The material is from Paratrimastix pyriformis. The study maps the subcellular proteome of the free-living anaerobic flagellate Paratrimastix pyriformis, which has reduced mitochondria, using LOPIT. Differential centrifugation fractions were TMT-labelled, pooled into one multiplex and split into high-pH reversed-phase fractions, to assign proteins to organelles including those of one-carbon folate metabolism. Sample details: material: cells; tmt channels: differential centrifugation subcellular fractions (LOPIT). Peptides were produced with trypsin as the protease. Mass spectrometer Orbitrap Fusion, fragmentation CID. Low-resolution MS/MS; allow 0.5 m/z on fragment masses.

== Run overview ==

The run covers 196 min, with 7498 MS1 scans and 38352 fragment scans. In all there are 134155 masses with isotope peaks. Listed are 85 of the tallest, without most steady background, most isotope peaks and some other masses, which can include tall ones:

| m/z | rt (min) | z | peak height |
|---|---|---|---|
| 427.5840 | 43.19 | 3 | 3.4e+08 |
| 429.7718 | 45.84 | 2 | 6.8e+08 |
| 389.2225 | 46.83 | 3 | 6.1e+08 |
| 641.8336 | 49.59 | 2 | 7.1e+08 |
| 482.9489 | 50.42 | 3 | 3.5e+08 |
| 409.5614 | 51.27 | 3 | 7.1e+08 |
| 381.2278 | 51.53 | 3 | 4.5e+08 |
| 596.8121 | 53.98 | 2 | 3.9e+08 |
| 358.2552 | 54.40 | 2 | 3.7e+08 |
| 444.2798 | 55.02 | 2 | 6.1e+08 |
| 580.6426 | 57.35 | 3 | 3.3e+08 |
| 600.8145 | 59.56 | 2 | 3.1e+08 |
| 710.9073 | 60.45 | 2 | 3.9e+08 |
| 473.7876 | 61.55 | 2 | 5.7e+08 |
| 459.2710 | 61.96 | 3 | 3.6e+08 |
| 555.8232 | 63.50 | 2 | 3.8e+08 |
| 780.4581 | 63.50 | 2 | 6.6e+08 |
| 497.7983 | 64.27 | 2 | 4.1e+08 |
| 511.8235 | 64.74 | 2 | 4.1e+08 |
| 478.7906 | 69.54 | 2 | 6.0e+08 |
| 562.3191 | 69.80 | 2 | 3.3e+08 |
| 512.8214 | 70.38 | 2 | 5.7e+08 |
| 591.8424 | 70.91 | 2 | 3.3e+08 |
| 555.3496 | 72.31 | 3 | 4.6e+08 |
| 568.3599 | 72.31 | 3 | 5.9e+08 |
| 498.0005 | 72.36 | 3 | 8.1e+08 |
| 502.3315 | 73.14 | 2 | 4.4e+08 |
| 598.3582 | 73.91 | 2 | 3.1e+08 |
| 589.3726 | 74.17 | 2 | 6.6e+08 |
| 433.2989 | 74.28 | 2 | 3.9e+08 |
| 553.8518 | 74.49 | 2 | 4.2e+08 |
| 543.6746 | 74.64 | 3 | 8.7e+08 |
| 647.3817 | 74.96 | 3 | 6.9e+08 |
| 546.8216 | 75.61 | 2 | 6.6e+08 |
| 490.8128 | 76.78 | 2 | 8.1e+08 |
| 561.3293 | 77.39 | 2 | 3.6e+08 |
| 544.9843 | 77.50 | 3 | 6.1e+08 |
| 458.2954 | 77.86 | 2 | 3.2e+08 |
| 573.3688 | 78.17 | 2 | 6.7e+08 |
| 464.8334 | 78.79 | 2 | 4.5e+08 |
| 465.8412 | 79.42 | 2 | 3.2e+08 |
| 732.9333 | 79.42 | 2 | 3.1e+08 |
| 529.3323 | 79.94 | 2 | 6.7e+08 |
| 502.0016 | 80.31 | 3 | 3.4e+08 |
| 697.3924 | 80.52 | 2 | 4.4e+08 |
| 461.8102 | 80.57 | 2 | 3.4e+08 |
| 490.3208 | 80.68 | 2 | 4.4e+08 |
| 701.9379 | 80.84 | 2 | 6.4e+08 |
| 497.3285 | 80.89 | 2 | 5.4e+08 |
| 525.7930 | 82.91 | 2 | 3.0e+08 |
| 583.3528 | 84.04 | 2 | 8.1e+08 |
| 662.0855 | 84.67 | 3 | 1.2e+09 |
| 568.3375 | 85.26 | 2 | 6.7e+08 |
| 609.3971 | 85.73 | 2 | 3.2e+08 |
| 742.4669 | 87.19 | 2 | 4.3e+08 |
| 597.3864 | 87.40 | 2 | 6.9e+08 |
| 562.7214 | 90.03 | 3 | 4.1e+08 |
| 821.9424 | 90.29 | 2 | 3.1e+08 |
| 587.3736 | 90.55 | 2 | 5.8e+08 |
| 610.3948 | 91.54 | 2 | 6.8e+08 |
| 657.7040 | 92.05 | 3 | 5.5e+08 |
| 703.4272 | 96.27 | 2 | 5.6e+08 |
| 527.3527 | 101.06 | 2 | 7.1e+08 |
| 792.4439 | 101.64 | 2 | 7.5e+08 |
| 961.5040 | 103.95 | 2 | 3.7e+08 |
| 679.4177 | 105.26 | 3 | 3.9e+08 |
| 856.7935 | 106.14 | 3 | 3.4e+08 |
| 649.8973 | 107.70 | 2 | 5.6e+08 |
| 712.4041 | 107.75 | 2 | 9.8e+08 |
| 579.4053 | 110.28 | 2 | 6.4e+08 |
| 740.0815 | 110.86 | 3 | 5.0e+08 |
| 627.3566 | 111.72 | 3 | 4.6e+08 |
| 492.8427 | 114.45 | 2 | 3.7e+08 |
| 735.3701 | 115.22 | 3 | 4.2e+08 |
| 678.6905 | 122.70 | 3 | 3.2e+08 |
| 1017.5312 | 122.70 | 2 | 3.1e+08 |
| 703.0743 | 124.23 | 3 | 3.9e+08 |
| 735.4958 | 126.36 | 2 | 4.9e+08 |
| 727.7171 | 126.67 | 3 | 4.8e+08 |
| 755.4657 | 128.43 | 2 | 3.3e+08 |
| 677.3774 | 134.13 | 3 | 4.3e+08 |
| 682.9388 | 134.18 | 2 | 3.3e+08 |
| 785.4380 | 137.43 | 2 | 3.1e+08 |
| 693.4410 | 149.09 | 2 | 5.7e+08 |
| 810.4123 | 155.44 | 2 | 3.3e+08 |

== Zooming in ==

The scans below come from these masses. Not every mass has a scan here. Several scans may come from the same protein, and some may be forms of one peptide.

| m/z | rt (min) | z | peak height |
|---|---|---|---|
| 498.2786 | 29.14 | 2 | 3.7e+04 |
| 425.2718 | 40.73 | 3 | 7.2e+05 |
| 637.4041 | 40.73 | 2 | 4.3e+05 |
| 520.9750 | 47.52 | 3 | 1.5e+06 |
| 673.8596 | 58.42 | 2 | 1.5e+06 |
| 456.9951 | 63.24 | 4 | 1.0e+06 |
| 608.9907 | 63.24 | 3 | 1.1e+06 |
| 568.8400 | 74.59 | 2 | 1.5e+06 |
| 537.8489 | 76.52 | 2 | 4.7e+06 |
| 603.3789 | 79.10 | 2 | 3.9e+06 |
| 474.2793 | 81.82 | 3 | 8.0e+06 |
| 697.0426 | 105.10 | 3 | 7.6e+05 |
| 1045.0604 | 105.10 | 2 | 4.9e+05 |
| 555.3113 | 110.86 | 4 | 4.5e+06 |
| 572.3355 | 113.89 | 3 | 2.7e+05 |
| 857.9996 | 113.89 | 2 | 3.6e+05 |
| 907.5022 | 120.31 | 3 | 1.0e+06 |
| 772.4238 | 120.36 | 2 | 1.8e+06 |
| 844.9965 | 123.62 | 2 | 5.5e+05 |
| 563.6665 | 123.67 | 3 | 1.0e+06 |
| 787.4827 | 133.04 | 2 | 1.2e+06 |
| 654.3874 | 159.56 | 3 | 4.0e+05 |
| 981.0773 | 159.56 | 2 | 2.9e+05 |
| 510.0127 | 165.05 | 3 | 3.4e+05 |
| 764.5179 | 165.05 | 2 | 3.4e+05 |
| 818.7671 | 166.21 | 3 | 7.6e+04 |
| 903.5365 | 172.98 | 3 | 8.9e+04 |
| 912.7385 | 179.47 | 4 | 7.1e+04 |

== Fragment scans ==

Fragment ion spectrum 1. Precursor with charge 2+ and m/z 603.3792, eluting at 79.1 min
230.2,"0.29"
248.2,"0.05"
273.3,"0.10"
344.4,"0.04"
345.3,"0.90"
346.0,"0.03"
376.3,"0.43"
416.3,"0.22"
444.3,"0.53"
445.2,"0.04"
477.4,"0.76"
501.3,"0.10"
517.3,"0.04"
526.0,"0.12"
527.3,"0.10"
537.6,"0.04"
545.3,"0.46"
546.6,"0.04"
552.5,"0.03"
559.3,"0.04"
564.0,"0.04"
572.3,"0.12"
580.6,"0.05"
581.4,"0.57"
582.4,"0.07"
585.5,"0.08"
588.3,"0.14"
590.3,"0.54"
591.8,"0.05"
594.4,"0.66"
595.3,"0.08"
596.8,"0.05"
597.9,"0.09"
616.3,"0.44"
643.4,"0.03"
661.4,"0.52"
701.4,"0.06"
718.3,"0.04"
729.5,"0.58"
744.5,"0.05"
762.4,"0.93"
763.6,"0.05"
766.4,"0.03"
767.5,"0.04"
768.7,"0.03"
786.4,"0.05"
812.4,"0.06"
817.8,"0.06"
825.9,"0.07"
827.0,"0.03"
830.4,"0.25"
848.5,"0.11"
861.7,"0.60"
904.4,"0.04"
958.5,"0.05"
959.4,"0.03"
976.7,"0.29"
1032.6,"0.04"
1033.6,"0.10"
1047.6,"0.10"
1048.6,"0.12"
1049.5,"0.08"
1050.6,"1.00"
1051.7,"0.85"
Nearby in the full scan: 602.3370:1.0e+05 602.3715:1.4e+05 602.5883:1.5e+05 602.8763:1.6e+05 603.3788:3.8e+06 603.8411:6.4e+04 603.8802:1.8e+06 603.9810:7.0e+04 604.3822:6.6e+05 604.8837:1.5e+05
Possible identities:
* (tmt)-DVTALTK(tmt)	near certain
Fragment assignments: b1 at 345.3, y1 at 376.3, a2 at 416.3, b2 at 444.3, b2 isotope at 445.2, y2 at 477.4, a3 at 517.3, b3-H2O at 527.3, b3 at 545.3, y3-H2O at 572.3, a4 at 588.3, y3 at 590.3, parent-H2O++ at 594.4, b4 at 616.3, y4-H2O at 643.4, y4 at 661.4, b5 at 729.5, y5-H2O at 744.5, y5 at 762.4, y5 isotope at 763.6, b6 at 830.4, y6 at 861.7

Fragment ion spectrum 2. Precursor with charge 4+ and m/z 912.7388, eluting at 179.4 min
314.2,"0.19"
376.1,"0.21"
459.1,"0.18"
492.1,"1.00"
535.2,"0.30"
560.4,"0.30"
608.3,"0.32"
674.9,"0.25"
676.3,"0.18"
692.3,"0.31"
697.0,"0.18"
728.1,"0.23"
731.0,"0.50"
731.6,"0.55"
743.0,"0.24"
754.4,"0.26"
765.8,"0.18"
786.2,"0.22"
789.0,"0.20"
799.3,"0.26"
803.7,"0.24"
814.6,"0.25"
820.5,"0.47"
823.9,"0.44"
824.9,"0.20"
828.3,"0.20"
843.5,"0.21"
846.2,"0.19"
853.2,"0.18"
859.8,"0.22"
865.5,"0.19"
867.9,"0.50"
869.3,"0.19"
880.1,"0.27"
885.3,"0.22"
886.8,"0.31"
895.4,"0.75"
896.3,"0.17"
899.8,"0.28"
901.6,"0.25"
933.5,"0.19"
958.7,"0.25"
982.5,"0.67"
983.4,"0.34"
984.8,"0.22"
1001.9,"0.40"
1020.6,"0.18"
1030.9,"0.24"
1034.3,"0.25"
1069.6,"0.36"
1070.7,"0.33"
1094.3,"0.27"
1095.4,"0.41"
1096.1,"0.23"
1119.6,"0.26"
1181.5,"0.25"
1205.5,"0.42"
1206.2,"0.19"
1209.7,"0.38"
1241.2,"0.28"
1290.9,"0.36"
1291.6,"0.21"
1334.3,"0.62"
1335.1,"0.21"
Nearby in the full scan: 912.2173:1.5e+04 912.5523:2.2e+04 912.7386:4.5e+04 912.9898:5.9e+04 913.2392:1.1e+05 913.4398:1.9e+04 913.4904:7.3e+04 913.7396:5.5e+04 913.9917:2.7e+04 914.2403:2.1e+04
Possible identities:
* (tmt)-ALEYNPESVDLWSGYLEAAAAVSPPEVAIK(tmt)	very likely
Fragment assignments: y1 at 376.1, y3 at 560.4, b5 at 820.5, y6 at 885.3, y7 at 982.5, y7 isotope at 983.4, y18++ at 1001.9, b16++ at 1034.3, y8 at 1069.6, b20++ at 1205.5

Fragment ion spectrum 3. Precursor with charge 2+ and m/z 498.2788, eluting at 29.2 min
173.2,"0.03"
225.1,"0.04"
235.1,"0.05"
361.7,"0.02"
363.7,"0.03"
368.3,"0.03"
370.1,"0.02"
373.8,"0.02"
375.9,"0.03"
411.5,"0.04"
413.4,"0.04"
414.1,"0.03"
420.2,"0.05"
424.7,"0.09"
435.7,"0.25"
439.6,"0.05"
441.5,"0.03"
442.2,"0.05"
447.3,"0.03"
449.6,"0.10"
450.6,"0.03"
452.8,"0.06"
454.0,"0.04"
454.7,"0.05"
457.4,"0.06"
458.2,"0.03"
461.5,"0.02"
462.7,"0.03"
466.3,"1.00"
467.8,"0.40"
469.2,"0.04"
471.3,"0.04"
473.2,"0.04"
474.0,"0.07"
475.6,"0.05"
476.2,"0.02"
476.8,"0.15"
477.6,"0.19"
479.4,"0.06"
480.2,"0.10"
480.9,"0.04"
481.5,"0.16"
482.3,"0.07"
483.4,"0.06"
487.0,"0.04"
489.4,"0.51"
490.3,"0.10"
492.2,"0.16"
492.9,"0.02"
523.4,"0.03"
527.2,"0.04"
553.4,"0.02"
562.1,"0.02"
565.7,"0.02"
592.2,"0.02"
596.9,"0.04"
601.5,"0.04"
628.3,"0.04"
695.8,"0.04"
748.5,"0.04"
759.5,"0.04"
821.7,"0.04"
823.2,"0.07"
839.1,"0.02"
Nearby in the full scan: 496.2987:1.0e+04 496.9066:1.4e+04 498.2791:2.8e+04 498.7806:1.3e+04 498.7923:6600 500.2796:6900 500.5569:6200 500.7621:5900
Possible identities: no confident match

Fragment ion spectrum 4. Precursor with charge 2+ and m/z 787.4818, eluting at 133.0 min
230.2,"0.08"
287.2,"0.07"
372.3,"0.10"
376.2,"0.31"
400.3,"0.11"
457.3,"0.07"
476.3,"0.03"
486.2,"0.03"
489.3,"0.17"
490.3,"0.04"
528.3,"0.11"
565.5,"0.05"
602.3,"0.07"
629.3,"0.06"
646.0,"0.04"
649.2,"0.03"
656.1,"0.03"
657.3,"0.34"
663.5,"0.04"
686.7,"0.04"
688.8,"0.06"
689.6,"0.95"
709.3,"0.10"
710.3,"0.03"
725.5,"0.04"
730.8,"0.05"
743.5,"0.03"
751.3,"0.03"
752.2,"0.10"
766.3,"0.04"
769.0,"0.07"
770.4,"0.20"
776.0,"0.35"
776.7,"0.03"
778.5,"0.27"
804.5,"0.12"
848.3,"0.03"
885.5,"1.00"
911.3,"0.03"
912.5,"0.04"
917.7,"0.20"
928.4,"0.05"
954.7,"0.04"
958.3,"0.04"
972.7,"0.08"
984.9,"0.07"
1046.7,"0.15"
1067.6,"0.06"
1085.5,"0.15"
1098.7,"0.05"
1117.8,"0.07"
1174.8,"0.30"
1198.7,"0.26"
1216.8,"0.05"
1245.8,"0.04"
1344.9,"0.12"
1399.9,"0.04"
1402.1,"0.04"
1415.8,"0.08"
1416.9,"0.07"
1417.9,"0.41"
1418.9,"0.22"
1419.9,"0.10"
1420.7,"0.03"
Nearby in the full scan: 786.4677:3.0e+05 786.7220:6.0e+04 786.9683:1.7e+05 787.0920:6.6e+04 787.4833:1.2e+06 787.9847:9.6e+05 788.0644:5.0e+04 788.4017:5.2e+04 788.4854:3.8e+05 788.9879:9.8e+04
Possible identities:
* (tmt)-GIGAELDSLLK(tmt)	near certain
Fragment assignments: b1 at 287.2, a2 at 372.3, y1 at 376.2, b2 at 400.3, b3 at 457.3, y2 at 489.3, y2 isotope at 490.3, b4 at 528.3, y3 at 602.3, a5 at 629.3, b5 at 657.3, y4 at 689.6, b6 at 770.4, parent-H2O++ at 778.5, y5 at 804.5, b7 at 885.5, y6 at 917.7, b8-H2O at 954.7, b8 at 972.7, y7 at 1046.7, b9-H2O at 1067.6, b9 at 1085.5, y8 at 1117.8, y9 at 1174.8, b10 at 1198.7

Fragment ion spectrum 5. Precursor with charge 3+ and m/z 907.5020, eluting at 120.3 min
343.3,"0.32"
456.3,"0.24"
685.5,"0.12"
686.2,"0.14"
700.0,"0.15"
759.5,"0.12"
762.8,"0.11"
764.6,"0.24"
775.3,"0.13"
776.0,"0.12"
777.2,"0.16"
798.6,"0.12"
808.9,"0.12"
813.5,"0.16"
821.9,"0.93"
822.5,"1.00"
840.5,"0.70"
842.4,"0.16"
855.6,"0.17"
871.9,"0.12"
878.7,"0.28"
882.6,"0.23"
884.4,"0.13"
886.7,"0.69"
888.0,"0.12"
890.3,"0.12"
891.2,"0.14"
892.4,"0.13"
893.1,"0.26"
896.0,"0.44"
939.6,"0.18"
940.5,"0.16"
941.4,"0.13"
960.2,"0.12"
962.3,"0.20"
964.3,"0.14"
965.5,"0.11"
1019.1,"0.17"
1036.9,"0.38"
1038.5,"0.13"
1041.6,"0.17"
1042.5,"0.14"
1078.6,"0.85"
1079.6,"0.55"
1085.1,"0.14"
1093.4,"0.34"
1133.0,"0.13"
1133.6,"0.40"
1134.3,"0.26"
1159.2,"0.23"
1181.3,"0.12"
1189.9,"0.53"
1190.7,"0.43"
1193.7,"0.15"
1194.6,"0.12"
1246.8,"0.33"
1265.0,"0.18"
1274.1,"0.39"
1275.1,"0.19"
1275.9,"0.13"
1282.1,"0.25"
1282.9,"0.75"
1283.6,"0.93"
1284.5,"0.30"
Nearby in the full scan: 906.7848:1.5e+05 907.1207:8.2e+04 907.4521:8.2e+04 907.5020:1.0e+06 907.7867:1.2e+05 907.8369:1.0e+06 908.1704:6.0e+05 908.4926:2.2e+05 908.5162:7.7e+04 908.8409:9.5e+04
Possible identities:
* (tmt)-LITQLNEK(tmt)EDLSTQLMTER	near certain
Fragment assignments: b1 at 343.3, b2 at 456.3, b4 at 685.5, b8++ at 700.0, y6-H2O at 759.5, b9++ at 764.6, b5 at 798.6, b10++ at 821.9, y12++ at 840.5, y7 or b11++ at 878.7, y14++ at 962.3, b14++ at 1036.9, b7 at 1041.6, b7 isotope at 1042.5, y9 at 1078.6, y9 isotope at 1079.6, b15++ at 1093.4, y17++ at 1133.6, y18++ at 1189.9, y10 at 1193.7, y10 isotope at 1194.6, b18++ at 1274.1

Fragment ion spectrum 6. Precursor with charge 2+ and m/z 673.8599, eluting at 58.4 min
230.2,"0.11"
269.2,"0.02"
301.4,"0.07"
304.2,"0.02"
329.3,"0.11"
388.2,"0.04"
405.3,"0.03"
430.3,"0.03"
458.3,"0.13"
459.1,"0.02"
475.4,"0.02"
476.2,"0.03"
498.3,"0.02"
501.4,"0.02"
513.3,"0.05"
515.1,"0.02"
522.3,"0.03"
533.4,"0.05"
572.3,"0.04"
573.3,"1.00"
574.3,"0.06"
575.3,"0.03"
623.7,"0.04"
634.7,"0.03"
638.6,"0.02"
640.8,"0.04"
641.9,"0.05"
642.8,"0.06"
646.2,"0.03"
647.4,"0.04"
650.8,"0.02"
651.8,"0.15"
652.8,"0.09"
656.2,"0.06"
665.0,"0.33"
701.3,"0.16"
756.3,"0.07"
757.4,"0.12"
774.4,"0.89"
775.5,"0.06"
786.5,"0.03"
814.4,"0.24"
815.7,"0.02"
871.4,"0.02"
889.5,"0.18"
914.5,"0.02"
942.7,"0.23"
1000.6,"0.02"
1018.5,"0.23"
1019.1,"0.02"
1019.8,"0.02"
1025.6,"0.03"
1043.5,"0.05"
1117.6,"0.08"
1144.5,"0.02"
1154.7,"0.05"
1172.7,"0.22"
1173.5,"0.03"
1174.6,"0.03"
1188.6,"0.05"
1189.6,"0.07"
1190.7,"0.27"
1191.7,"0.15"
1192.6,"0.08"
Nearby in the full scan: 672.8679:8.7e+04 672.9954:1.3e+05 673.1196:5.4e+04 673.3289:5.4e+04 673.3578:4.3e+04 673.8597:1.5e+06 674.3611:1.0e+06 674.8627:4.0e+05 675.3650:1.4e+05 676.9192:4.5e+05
Possible identities:
* (tmt)-VEDQLQTER	near certain
Fragment assignments: y2 at 304.2, b1 at 329.3, y3 at 405.3, a2 at 430.3, b2 at 458.3, b2 isotope at 459.1, y4 at 533.4, b3 at 573.3, b3 isotope at 574.3, parent-H2O++ at 665.0, b4 at 701.3, y6-H2O at 756.3, y6-NH3 at 757.4, y6 at 774.4, y6 isotope at 775.5, a5 at 786.5, b5 at 814.4, y7-H2O at 871.4, y7 at 889.5, b6 at 942.7, y8-H2O at 1000.6, y8 at 1018.5, b7-H2O at 1025.6, b7 at 1043.5, b8-H2O at 1154.7, b8 at 1172.7, b8 isotope at 1173.5

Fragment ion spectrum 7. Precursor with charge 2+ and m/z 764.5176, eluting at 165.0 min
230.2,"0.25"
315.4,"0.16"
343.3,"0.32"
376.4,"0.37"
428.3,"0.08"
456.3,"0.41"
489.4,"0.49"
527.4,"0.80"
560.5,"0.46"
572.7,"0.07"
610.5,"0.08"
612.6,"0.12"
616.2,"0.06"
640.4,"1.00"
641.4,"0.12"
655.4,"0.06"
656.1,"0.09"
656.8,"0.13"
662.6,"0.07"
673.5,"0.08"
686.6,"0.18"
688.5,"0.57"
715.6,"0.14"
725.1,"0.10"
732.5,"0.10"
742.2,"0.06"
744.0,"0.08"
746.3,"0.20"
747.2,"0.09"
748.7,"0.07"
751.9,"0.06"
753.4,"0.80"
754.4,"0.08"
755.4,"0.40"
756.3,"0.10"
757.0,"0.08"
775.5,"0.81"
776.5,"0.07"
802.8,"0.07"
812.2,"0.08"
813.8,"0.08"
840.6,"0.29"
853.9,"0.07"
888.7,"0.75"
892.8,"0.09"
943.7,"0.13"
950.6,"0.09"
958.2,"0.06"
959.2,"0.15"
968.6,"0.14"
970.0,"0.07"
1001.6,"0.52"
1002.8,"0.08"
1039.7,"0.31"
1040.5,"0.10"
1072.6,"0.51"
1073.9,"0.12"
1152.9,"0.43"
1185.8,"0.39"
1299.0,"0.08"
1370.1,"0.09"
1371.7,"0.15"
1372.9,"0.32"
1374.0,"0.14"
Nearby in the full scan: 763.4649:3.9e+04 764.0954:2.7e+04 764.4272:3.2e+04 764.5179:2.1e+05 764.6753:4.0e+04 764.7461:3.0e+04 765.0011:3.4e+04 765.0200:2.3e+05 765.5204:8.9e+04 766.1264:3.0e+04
Possible identities:
* (tmt)-LLALLSQALK(tmt)	near certain
Fragment assignments: a1 at 315.4, b1 at 343.3, y1 at 376.4, a2 at 428.3, b2 at 456.3, y2 at 489.4, b3 at 527.4, y3 at 560.5, a4 at 612.6, b4 at 640.4, b4 isotope at 641.4, y4 at 688.5, b5 at 753.4, b5 isotope at 754.4, parent-H2O++ at 755.4, y5 at 775.5, y5 isotope at 776.5, b6 at 840.6, y6 at 888.7, b7-H2O at 950.6, b7 at 968.6, y7 at 1001.6, y7 isotope at 1002.8, b8 at 1039.7, b8 isotope at 1040.5, y8 at 1072.6, b9 at 1152.9, y9 at 1185.8

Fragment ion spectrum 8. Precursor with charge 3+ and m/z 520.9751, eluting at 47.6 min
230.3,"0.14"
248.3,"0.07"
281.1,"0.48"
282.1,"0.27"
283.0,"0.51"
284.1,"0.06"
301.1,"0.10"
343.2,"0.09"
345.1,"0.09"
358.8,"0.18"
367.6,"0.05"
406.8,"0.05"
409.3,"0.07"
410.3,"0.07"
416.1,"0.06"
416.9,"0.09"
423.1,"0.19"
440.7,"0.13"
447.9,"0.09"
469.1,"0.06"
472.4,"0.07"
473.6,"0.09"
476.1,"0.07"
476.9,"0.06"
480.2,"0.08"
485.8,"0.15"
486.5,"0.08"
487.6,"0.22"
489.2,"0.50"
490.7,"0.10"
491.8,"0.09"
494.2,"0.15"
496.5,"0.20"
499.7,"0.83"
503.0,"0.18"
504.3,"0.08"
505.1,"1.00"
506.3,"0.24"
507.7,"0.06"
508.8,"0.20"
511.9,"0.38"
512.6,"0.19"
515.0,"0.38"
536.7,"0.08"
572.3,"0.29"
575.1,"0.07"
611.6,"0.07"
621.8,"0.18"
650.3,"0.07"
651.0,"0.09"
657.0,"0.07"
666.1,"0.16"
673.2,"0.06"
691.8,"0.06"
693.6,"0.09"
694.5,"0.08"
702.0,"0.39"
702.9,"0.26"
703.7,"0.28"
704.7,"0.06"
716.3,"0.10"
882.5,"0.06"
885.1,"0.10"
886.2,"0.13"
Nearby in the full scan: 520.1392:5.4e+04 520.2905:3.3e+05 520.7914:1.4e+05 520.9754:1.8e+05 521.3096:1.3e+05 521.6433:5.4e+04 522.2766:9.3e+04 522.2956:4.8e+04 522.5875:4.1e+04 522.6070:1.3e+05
Possible identities:
* (tmt)-K(tmt)EEGAVAVGSR	toss-up
Fragment assignments: y8++ or b2++ at 358.8, y9++ or b3++ at 423.1, b5++ or y10++ at 487.6, y5 at 489.2, parent-H2O+++ at 515.0, b6++ at 536.7, b7++ at 572.3, b8++ at 621.8, y8 or b2 at 716.3

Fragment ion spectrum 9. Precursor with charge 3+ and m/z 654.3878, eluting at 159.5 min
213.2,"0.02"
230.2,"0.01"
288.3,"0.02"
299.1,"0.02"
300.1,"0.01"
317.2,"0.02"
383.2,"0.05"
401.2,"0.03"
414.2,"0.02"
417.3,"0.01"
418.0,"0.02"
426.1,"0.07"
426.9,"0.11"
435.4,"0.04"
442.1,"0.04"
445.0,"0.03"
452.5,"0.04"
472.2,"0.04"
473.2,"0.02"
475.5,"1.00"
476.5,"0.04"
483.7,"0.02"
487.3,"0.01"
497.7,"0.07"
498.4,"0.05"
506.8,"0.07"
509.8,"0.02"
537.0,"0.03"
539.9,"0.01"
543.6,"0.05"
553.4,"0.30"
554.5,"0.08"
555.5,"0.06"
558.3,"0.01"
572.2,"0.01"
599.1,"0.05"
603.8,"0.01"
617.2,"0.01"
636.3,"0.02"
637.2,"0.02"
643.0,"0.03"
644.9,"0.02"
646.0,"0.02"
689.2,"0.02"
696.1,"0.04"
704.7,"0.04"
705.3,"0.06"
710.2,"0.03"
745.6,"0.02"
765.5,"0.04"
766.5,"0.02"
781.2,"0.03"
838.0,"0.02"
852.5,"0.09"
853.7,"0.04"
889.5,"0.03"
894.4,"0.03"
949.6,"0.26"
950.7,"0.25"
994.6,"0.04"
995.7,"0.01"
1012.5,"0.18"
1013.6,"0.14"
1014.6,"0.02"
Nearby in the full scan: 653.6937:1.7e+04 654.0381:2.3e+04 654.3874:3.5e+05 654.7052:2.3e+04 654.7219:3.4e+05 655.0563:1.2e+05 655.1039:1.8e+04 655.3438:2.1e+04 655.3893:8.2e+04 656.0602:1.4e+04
Possible identities:
* (tmt)-LPIPDSC(cam)PPVLAALIR	near certain
Fragment assignments: y3 at 401.2, y8++ at 426.9, y9++ at 475.5, b3 at 553.4, b3 isotope at 554.5, b5 at 765.5, b5 isotope at 766.5, y8 or b6 at 852.5, y9 at 949.6, b7 at 1012.5, b7 isotope at 1013.6

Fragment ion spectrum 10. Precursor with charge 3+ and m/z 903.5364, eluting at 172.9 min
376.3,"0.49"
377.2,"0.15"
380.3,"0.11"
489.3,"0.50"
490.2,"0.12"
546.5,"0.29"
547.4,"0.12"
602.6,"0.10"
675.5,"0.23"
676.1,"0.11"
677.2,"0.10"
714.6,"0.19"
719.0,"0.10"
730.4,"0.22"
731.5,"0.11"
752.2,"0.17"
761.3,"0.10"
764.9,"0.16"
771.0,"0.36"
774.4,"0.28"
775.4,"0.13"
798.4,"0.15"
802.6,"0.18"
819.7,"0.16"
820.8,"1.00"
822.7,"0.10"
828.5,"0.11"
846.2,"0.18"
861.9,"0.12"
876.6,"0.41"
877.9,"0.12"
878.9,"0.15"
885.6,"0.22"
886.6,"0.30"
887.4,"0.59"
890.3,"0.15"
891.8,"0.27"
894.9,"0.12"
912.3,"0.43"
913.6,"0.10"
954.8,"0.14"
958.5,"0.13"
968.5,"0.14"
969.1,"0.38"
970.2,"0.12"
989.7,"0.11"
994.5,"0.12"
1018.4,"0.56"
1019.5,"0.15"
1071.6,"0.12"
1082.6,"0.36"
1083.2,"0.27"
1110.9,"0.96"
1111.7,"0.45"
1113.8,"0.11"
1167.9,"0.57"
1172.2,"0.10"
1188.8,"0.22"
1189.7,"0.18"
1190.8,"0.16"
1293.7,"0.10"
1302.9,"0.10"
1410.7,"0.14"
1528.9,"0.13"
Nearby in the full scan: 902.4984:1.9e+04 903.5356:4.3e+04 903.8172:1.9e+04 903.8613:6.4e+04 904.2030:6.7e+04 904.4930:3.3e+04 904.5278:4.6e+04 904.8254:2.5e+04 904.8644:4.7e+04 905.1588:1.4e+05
Possible identities: not identified

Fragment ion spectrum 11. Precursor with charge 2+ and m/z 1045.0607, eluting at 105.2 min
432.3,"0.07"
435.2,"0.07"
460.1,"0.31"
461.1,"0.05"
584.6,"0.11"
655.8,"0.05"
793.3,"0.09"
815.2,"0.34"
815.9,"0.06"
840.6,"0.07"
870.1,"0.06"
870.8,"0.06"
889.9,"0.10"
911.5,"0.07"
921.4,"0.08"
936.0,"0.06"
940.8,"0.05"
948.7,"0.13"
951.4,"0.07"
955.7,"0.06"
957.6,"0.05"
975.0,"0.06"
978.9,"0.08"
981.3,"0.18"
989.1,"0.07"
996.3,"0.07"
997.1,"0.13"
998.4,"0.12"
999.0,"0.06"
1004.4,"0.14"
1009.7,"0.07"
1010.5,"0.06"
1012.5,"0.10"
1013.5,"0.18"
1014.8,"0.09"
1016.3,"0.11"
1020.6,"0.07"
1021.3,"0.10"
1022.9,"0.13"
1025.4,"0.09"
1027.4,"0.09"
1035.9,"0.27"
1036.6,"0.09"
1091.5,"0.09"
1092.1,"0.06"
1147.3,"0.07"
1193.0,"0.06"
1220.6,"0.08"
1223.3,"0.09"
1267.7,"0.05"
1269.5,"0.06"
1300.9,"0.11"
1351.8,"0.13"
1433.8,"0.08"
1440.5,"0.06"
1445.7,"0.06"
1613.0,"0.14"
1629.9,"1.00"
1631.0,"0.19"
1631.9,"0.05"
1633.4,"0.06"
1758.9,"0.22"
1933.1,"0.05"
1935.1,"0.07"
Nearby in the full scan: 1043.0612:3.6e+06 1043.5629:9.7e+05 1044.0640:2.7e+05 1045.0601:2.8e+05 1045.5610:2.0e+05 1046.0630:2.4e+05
Possible identities:
* (tmt)-TEPPSQEAVQGSTLFLR	near certain
Fragment assignments: a2 at 432.3, y3 at 435.2, b2 at 460.1, b2 isotope at 461.1, y7 at 793.3, y15++ at 815.2, y8 at 921.4, b7-NH3 at 981.3, b7 at 998.4, y9 at 1020.6, parent-H2O++ at 1035.9, y10 at 1091.5, y11 at 1220.6, y15 at 1629.9, y15 isotope at 1631.0, y16 at 1758.9

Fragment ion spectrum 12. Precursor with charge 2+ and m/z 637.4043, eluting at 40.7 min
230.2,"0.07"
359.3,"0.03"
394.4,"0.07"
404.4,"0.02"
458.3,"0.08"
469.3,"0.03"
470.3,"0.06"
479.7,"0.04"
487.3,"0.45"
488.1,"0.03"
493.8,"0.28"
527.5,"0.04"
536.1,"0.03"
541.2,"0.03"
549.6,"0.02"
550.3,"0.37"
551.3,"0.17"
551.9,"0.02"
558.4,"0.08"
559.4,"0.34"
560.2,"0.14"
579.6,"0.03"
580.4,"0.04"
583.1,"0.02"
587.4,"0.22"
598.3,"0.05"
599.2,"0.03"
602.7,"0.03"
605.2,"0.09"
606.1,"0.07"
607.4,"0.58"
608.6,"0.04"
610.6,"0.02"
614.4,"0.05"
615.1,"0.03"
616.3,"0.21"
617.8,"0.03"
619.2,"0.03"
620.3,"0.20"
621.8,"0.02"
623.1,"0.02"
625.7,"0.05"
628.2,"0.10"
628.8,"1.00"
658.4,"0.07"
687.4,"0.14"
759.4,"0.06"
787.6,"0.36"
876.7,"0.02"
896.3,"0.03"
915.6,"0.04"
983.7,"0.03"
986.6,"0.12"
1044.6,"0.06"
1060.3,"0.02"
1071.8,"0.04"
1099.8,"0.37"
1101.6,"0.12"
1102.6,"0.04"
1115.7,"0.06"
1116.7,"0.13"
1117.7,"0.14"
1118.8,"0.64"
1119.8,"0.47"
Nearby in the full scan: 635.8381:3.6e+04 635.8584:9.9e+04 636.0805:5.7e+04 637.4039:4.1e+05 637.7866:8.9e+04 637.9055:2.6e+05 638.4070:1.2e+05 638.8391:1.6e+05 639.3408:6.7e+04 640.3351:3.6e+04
Possible identities:
* (tmt)-K(tmt)AEQALR	near certain
Fragment assignments: y3 at 359.3, y4-H2O at 469.3, y4-NH3 at 470.3, y4 at 487.3, y4 isotope at 488.1, b5++ at 493.8, b6++ at 550.3, a1 at 559.4, b1 at 587.4, y5-H2O at 598.3, y5 at 616.3, parent-H2O++ at 628.8, b2 at 658.4, y6 at 687.4, b3 at 787.6, b4 at 915.6, b5 at 986.6, b6 at 1099.8

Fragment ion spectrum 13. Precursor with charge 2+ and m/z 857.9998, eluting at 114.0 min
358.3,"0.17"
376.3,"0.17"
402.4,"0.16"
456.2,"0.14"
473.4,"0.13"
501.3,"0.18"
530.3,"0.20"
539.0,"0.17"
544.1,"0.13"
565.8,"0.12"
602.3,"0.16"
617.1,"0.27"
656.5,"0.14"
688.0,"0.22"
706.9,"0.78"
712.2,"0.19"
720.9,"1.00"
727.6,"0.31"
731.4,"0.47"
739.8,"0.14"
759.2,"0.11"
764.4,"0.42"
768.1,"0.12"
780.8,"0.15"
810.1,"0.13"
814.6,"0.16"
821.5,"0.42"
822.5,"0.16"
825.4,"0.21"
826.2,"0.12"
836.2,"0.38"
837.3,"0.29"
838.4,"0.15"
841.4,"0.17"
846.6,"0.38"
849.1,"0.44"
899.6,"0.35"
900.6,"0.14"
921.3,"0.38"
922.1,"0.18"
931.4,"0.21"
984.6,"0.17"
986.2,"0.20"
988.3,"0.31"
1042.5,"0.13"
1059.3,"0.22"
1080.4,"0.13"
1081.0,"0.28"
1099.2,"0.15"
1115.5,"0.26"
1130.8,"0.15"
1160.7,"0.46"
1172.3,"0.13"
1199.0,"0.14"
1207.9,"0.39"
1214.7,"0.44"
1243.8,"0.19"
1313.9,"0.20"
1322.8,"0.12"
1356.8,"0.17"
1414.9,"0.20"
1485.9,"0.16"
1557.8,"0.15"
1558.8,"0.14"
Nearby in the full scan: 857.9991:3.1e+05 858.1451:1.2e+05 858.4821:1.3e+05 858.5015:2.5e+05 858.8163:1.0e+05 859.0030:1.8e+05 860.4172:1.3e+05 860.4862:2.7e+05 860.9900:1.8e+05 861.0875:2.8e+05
Possible identities:
* (tmt)-ATVTEQEAAILALR	near certain
Fragment assignments: b2 at 402.4, a3 at 473.4, b3 at 501.3, b4 at 602.3, y6 at 656.5, y7 at 727.6, b5 at 731.4, b6-H2O at 841.4, parent-H2O++ at 849.1, y9 at 984.6, b7 at 988.3, b8-NH3 at 1042.5, b9 at 1130.8, y11 at 1214.7, b10 at 1243.8, y12 at 1313.9, b11 at 1356.8, y13 at 1414.9

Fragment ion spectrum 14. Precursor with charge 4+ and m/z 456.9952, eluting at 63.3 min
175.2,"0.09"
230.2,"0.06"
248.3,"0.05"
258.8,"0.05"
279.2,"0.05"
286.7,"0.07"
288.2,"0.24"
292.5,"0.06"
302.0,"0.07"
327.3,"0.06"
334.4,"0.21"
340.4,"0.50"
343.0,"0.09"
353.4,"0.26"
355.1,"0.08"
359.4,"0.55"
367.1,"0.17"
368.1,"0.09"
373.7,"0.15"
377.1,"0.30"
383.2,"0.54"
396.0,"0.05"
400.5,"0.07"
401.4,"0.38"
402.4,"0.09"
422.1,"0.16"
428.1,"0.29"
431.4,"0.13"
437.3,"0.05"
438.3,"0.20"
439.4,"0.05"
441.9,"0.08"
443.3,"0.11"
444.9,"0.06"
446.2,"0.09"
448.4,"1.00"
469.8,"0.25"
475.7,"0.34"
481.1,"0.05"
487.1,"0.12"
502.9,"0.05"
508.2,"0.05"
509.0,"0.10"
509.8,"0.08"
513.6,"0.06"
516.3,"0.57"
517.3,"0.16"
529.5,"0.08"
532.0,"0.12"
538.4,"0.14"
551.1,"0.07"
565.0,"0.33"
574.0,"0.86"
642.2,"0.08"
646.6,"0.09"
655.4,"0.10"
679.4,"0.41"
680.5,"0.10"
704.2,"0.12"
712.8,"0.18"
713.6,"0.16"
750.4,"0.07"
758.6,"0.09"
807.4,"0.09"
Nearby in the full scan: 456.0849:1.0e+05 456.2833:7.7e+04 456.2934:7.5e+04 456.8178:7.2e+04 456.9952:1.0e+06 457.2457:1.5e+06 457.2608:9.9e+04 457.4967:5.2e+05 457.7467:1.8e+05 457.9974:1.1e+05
Possible identities:
* (tmt)-HTGQLHDGAYDLLR	near certain
Fragment assignments: y1 at 175.2, y4++ at 258.8, y2 at 288.2, b4++ at 327.3, b7+++ or y5++ at 340.4, b8+++ at 359.4, b1 at 367.1, b9+++ or y3-H2O at 383.2, y3 at 401.4, y3 isotope at 402.4, b11+++ at 475.7, y13+++ at 487.1, y4 at 516.3, y4 isotope at 517.3, b8++ at 538.4, b9-H2O++ at 565.0, b9++ at 574.0, b10-H2O++ at 646.6, b10++ at 655.4, y5 at 679.4, y5 isotope at 680.5, b11++ at 712.8, y6 at 750.4, y7 at 807.4

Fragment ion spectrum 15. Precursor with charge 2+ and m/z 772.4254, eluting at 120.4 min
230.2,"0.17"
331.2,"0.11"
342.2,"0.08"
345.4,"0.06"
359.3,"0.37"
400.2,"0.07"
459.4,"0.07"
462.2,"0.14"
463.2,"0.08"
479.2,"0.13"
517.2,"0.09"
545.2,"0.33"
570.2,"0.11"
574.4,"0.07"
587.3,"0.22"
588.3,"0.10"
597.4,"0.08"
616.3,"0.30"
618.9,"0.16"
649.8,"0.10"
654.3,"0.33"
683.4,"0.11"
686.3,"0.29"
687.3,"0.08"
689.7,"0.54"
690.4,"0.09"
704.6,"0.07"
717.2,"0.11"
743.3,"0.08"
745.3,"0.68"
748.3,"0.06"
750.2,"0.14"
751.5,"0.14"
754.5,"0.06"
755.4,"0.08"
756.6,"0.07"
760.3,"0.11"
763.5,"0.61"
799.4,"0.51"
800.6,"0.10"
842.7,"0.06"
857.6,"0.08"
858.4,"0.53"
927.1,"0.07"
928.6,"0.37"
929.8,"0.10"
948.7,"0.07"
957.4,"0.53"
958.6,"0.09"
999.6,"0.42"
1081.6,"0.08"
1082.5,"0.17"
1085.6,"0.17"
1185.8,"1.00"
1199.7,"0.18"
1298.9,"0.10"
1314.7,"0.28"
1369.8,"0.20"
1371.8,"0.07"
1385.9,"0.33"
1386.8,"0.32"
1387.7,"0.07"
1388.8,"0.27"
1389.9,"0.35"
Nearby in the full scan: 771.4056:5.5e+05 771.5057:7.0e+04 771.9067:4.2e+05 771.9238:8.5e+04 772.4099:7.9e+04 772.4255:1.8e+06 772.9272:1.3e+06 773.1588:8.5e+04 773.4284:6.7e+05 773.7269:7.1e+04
Possible identities:
* (tmt)-EWAELVQNVAR	near certain
Fragment assignments: a1 at 331.2, b1 at 359.3, y7++ at 400.2, y4 at 459.4, a2 at 517.2, b2 at 545.2, y5-NH3 at 570.2, y5 at 587.3, b3 at 616.3, y6 at 686.3, y6 isotope at 687.3, b4 at 745.3, parent-H2O++ at 763.5, y7 at 799.4, y7 isotope at 800.6, b5 at 858.4, y8 at 928.6, b6 at 957.4, b6 isotope at 958.6, y9 at 999.6, b7 at 1085.6, y10 at 1185.8, b8 at 1199.7, b10 at 1369.8

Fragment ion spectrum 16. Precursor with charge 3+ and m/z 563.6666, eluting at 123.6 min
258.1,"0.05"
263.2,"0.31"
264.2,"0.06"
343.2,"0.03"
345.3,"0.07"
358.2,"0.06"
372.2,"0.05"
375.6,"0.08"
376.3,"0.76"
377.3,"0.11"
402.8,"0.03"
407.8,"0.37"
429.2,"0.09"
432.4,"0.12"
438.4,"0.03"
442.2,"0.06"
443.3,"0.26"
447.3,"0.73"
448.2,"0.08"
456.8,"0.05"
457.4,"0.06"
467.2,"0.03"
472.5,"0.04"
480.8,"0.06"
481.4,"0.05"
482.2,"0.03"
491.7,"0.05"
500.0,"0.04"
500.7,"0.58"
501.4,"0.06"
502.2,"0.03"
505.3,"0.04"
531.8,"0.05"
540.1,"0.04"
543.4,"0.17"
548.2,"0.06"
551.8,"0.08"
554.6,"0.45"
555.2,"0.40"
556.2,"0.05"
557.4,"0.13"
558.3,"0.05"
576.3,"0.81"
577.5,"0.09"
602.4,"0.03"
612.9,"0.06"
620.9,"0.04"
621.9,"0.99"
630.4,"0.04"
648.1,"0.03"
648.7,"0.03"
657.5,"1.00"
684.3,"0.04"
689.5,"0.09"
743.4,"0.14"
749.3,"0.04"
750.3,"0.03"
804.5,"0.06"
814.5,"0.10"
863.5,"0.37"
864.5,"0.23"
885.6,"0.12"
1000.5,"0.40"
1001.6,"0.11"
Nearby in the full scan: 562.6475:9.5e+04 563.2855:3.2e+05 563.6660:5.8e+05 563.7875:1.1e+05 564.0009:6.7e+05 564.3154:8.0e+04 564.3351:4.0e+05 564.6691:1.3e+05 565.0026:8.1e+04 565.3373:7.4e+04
Possible identities:
* (tmt)-ELSALAADIEAK(tmt)	near certain
Fragment assignments: y1 at 376.3, y1 isotope at 377.3, b6++ at 407.8, y6-H2O++ or y2-H2O at 429.2, y6++ at 438.4, b7++ at 443.3, y2 at 447.3, y2 isotope at 448.2, b2 at 472.5, b8++ at 500.7, y3 at 576.3, y3 isotope at 577.5, a4 at 602.4, b10++ at 621.9, b4 at 630.4, b11++ at 657.5, y4 at 689.5, b5 at 743.4, y5 at 804.5, b6 at 814.5, b7 at 885.6, b8 at 1000.5, b8 isotope at 1001.6

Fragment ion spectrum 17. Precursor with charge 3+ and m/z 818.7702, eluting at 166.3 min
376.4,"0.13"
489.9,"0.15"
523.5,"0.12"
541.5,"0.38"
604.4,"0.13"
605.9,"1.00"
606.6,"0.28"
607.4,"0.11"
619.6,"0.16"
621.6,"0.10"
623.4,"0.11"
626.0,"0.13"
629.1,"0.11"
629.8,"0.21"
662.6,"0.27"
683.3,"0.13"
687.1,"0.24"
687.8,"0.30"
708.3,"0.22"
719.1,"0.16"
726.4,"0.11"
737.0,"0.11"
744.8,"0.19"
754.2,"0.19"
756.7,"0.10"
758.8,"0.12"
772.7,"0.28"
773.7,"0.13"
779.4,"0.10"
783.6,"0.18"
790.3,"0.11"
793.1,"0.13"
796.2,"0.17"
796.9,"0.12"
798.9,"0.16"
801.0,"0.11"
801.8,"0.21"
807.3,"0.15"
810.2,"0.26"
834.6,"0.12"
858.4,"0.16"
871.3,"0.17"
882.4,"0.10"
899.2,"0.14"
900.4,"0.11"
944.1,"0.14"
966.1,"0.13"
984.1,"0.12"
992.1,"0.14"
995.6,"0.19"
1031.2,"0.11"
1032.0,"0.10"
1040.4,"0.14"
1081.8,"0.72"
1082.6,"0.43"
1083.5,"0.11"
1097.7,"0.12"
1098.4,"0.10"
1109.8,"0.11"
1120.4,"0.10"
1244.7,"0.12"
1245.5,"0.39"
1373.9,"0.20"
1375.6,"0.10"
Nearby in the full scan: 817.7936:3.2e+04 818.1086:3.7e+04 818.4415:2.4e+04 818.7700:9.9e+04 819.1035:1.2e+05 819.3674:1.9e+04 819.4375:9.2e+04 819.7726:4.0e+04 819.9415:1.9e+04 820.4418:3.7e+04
Possible identities:
* (tmt)-FQVYDTNLYPLYGYLLSR	very likely
Fragment assignments: y9++ at 541.5, b3 at 604.4, b8++ at 605.9, b9++ at 687.8, y6 at 708.3, b11-H2O++ at 783.6, b5 at 882.4, b14++ at 984.1, y9 at 1081.8, y9 isotope at 1082.6, b7 at 1097.7, y10 at 1244.7, b9 at 1373.9

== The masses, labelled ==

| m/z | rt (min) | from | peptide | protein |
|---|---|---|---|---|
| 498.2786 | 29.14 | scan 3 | not assigned | - |
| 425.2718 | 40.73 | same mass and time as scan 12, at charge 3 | (tmt)-K(tmt)AEQALR | Trehalose synthase/amylase TreS (A0ABQ8UC65) |
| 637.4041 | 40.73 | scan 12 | (tmt)-K(tmt)AEQALR | Trehalose synthase/amylase TreS (A0ABQ8UC65) |
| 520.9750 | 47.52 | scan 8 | (tmt)-K(tmt)EEGAVAVGSR (only a guess) | Serine/threonine-protein kinase EDR1 (A0ABQ8UV07), if the peptide is right |
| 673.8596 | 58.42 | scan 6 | (tmt)-VEDQLQTER | E3 ubiquitin protein ligase (A0ABQ8UPF6) |
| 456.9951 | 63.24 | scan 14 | (tmt)-HTGQLHDGAYDLLR | WD40 repeat-containing protein SMU1 (A0ABQ8UKC7) |
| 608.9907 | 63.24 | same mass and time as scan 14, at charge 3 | (tmt)-HTGQLHDGAYDLLR | WD40 repeat-containing protein SMU1 (A0ABQ8UKC7) |
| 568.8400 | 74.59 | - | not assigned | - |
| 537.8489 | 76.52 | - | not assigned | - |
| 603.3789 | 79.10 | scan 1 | (tmt)-DVTALTK(tmt) | Trehalose synthase/amylase TreS (A0ABQ8UC65) |
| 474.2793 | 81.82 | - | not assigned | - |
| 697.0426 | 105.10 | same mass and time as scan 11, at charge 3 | (tmt)-TEPPSQEAVQGSTLFLR | E3 ubiquitin protein ligase (A0ABQ8UPF6) |
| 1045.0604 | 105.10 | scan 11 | (tmt)-TEPPSQEAVQGSTLFLR | E3 ubiquitin protein ligase (A0ABQ8UPF6) |
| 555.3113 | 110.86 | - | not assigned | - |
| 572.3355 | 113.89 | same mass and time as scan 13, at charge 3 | (tmt)-ATVTEQEAAILALR | Uncharacterized protein (A0ABQ8UAA4) |
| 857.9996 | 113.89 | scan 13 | (tmt)-ATVTEQEAAILALR | Uncharacterized protein (A0ABQ8UAA4) |
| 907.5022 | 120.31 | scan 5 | (tmt)-LITQLNEK(tmt)EDLSTQLMTER | E3 ubiquitin protein ligase (A0ABQ8UPF6) |
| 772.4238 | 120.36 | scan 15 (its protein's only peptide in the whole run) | (tmt)-EWAELVQNVAR | Palmitoyltransferase ZDHHC2/15/20 (A0ABQ8USI0) (rests on one peptide) |
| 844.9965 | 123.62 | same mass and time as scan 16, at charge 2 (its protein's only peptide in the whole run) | (tmt)-ELSALAADIEAK(tmt) | Cep57 centrosome localisation domain-containing protein (A0ABQ8UQZ1) (rests on one peptide) |
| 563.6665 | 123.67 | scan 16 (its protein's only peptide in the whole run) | (tmt)-ELSALAADIEAK(tmt) | Cep57 centrosome localisation domain-containing protein (A0ABQ8UQZ1) (rests on one peptide) |
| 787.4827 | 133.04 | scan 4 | (tmt)-GIGAELDSLLK(tmt) | E3 ubiquitin protein ligase (A0ABQ8UPF6) |
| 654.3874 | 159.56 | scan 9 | (tmt)-LPIPDSC(cam)PPVLAALIR | Serine/threonine-protein kinase EDR1 (A0ABQ8UV07) |
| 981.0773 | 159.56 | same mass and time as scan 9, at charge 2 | (tmt)-LPIPDSC(cam)PPVLAALIR | Serine/threonine-protein kinase EDR1 (A0ABQ8UV07) |
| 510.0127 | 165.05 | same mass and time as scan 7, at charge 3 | (tmt)-LLALLSQALK(tmt) | WD40 repeat-containing protein SMU1 (A0ABQ8UKC7) |
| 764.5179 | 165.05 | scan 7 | (tmt)-LLALLSQALK(tmt) | WD40 repeat-containing protein SMU1 (A0ABQ8UKC7) |
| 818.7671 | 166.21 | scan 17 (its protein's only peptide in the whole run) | (tmt)-FQVYDTNLYPLYGYLLSR | Uncharacterized protein (A0ABQ8UUP0) (rests on one peptide) |
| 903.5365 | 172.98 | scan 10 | not assigned | - |
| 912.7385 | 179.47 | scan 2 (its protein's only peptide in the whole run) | (tmt)-ALEYNPESVDLWSGYLEAAAAVSPPEVAIK(tmt) | Uncharacterized protein (A0ABQ8USD1) (rests on one peptide) |

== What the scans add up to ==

- Scans 1 and 12: 2 peptides of Trehalose synthase/amylase TreS (PAPYR_7792, A0ABQ8UC65). These scans cover residues 1128-1134 and 1262-1268 of its 1330 residues.
- Scans 4, 5, 6 and 11: 4 peptides of E3 ubiquitin protein ligase (PAPYR_3545, A0ABQ8UPF6). These scans cover residues 380-396, 718-728, 740-758 and 796-804 of its 961 residues.
- Scans 7 and 14: 2 peptides of WD40 repeat-containing protein SMU1 (PAPYR_6118, A0ABQ8UKC7). These scans cover residues 203-212 and 216-229 of its 591 residues.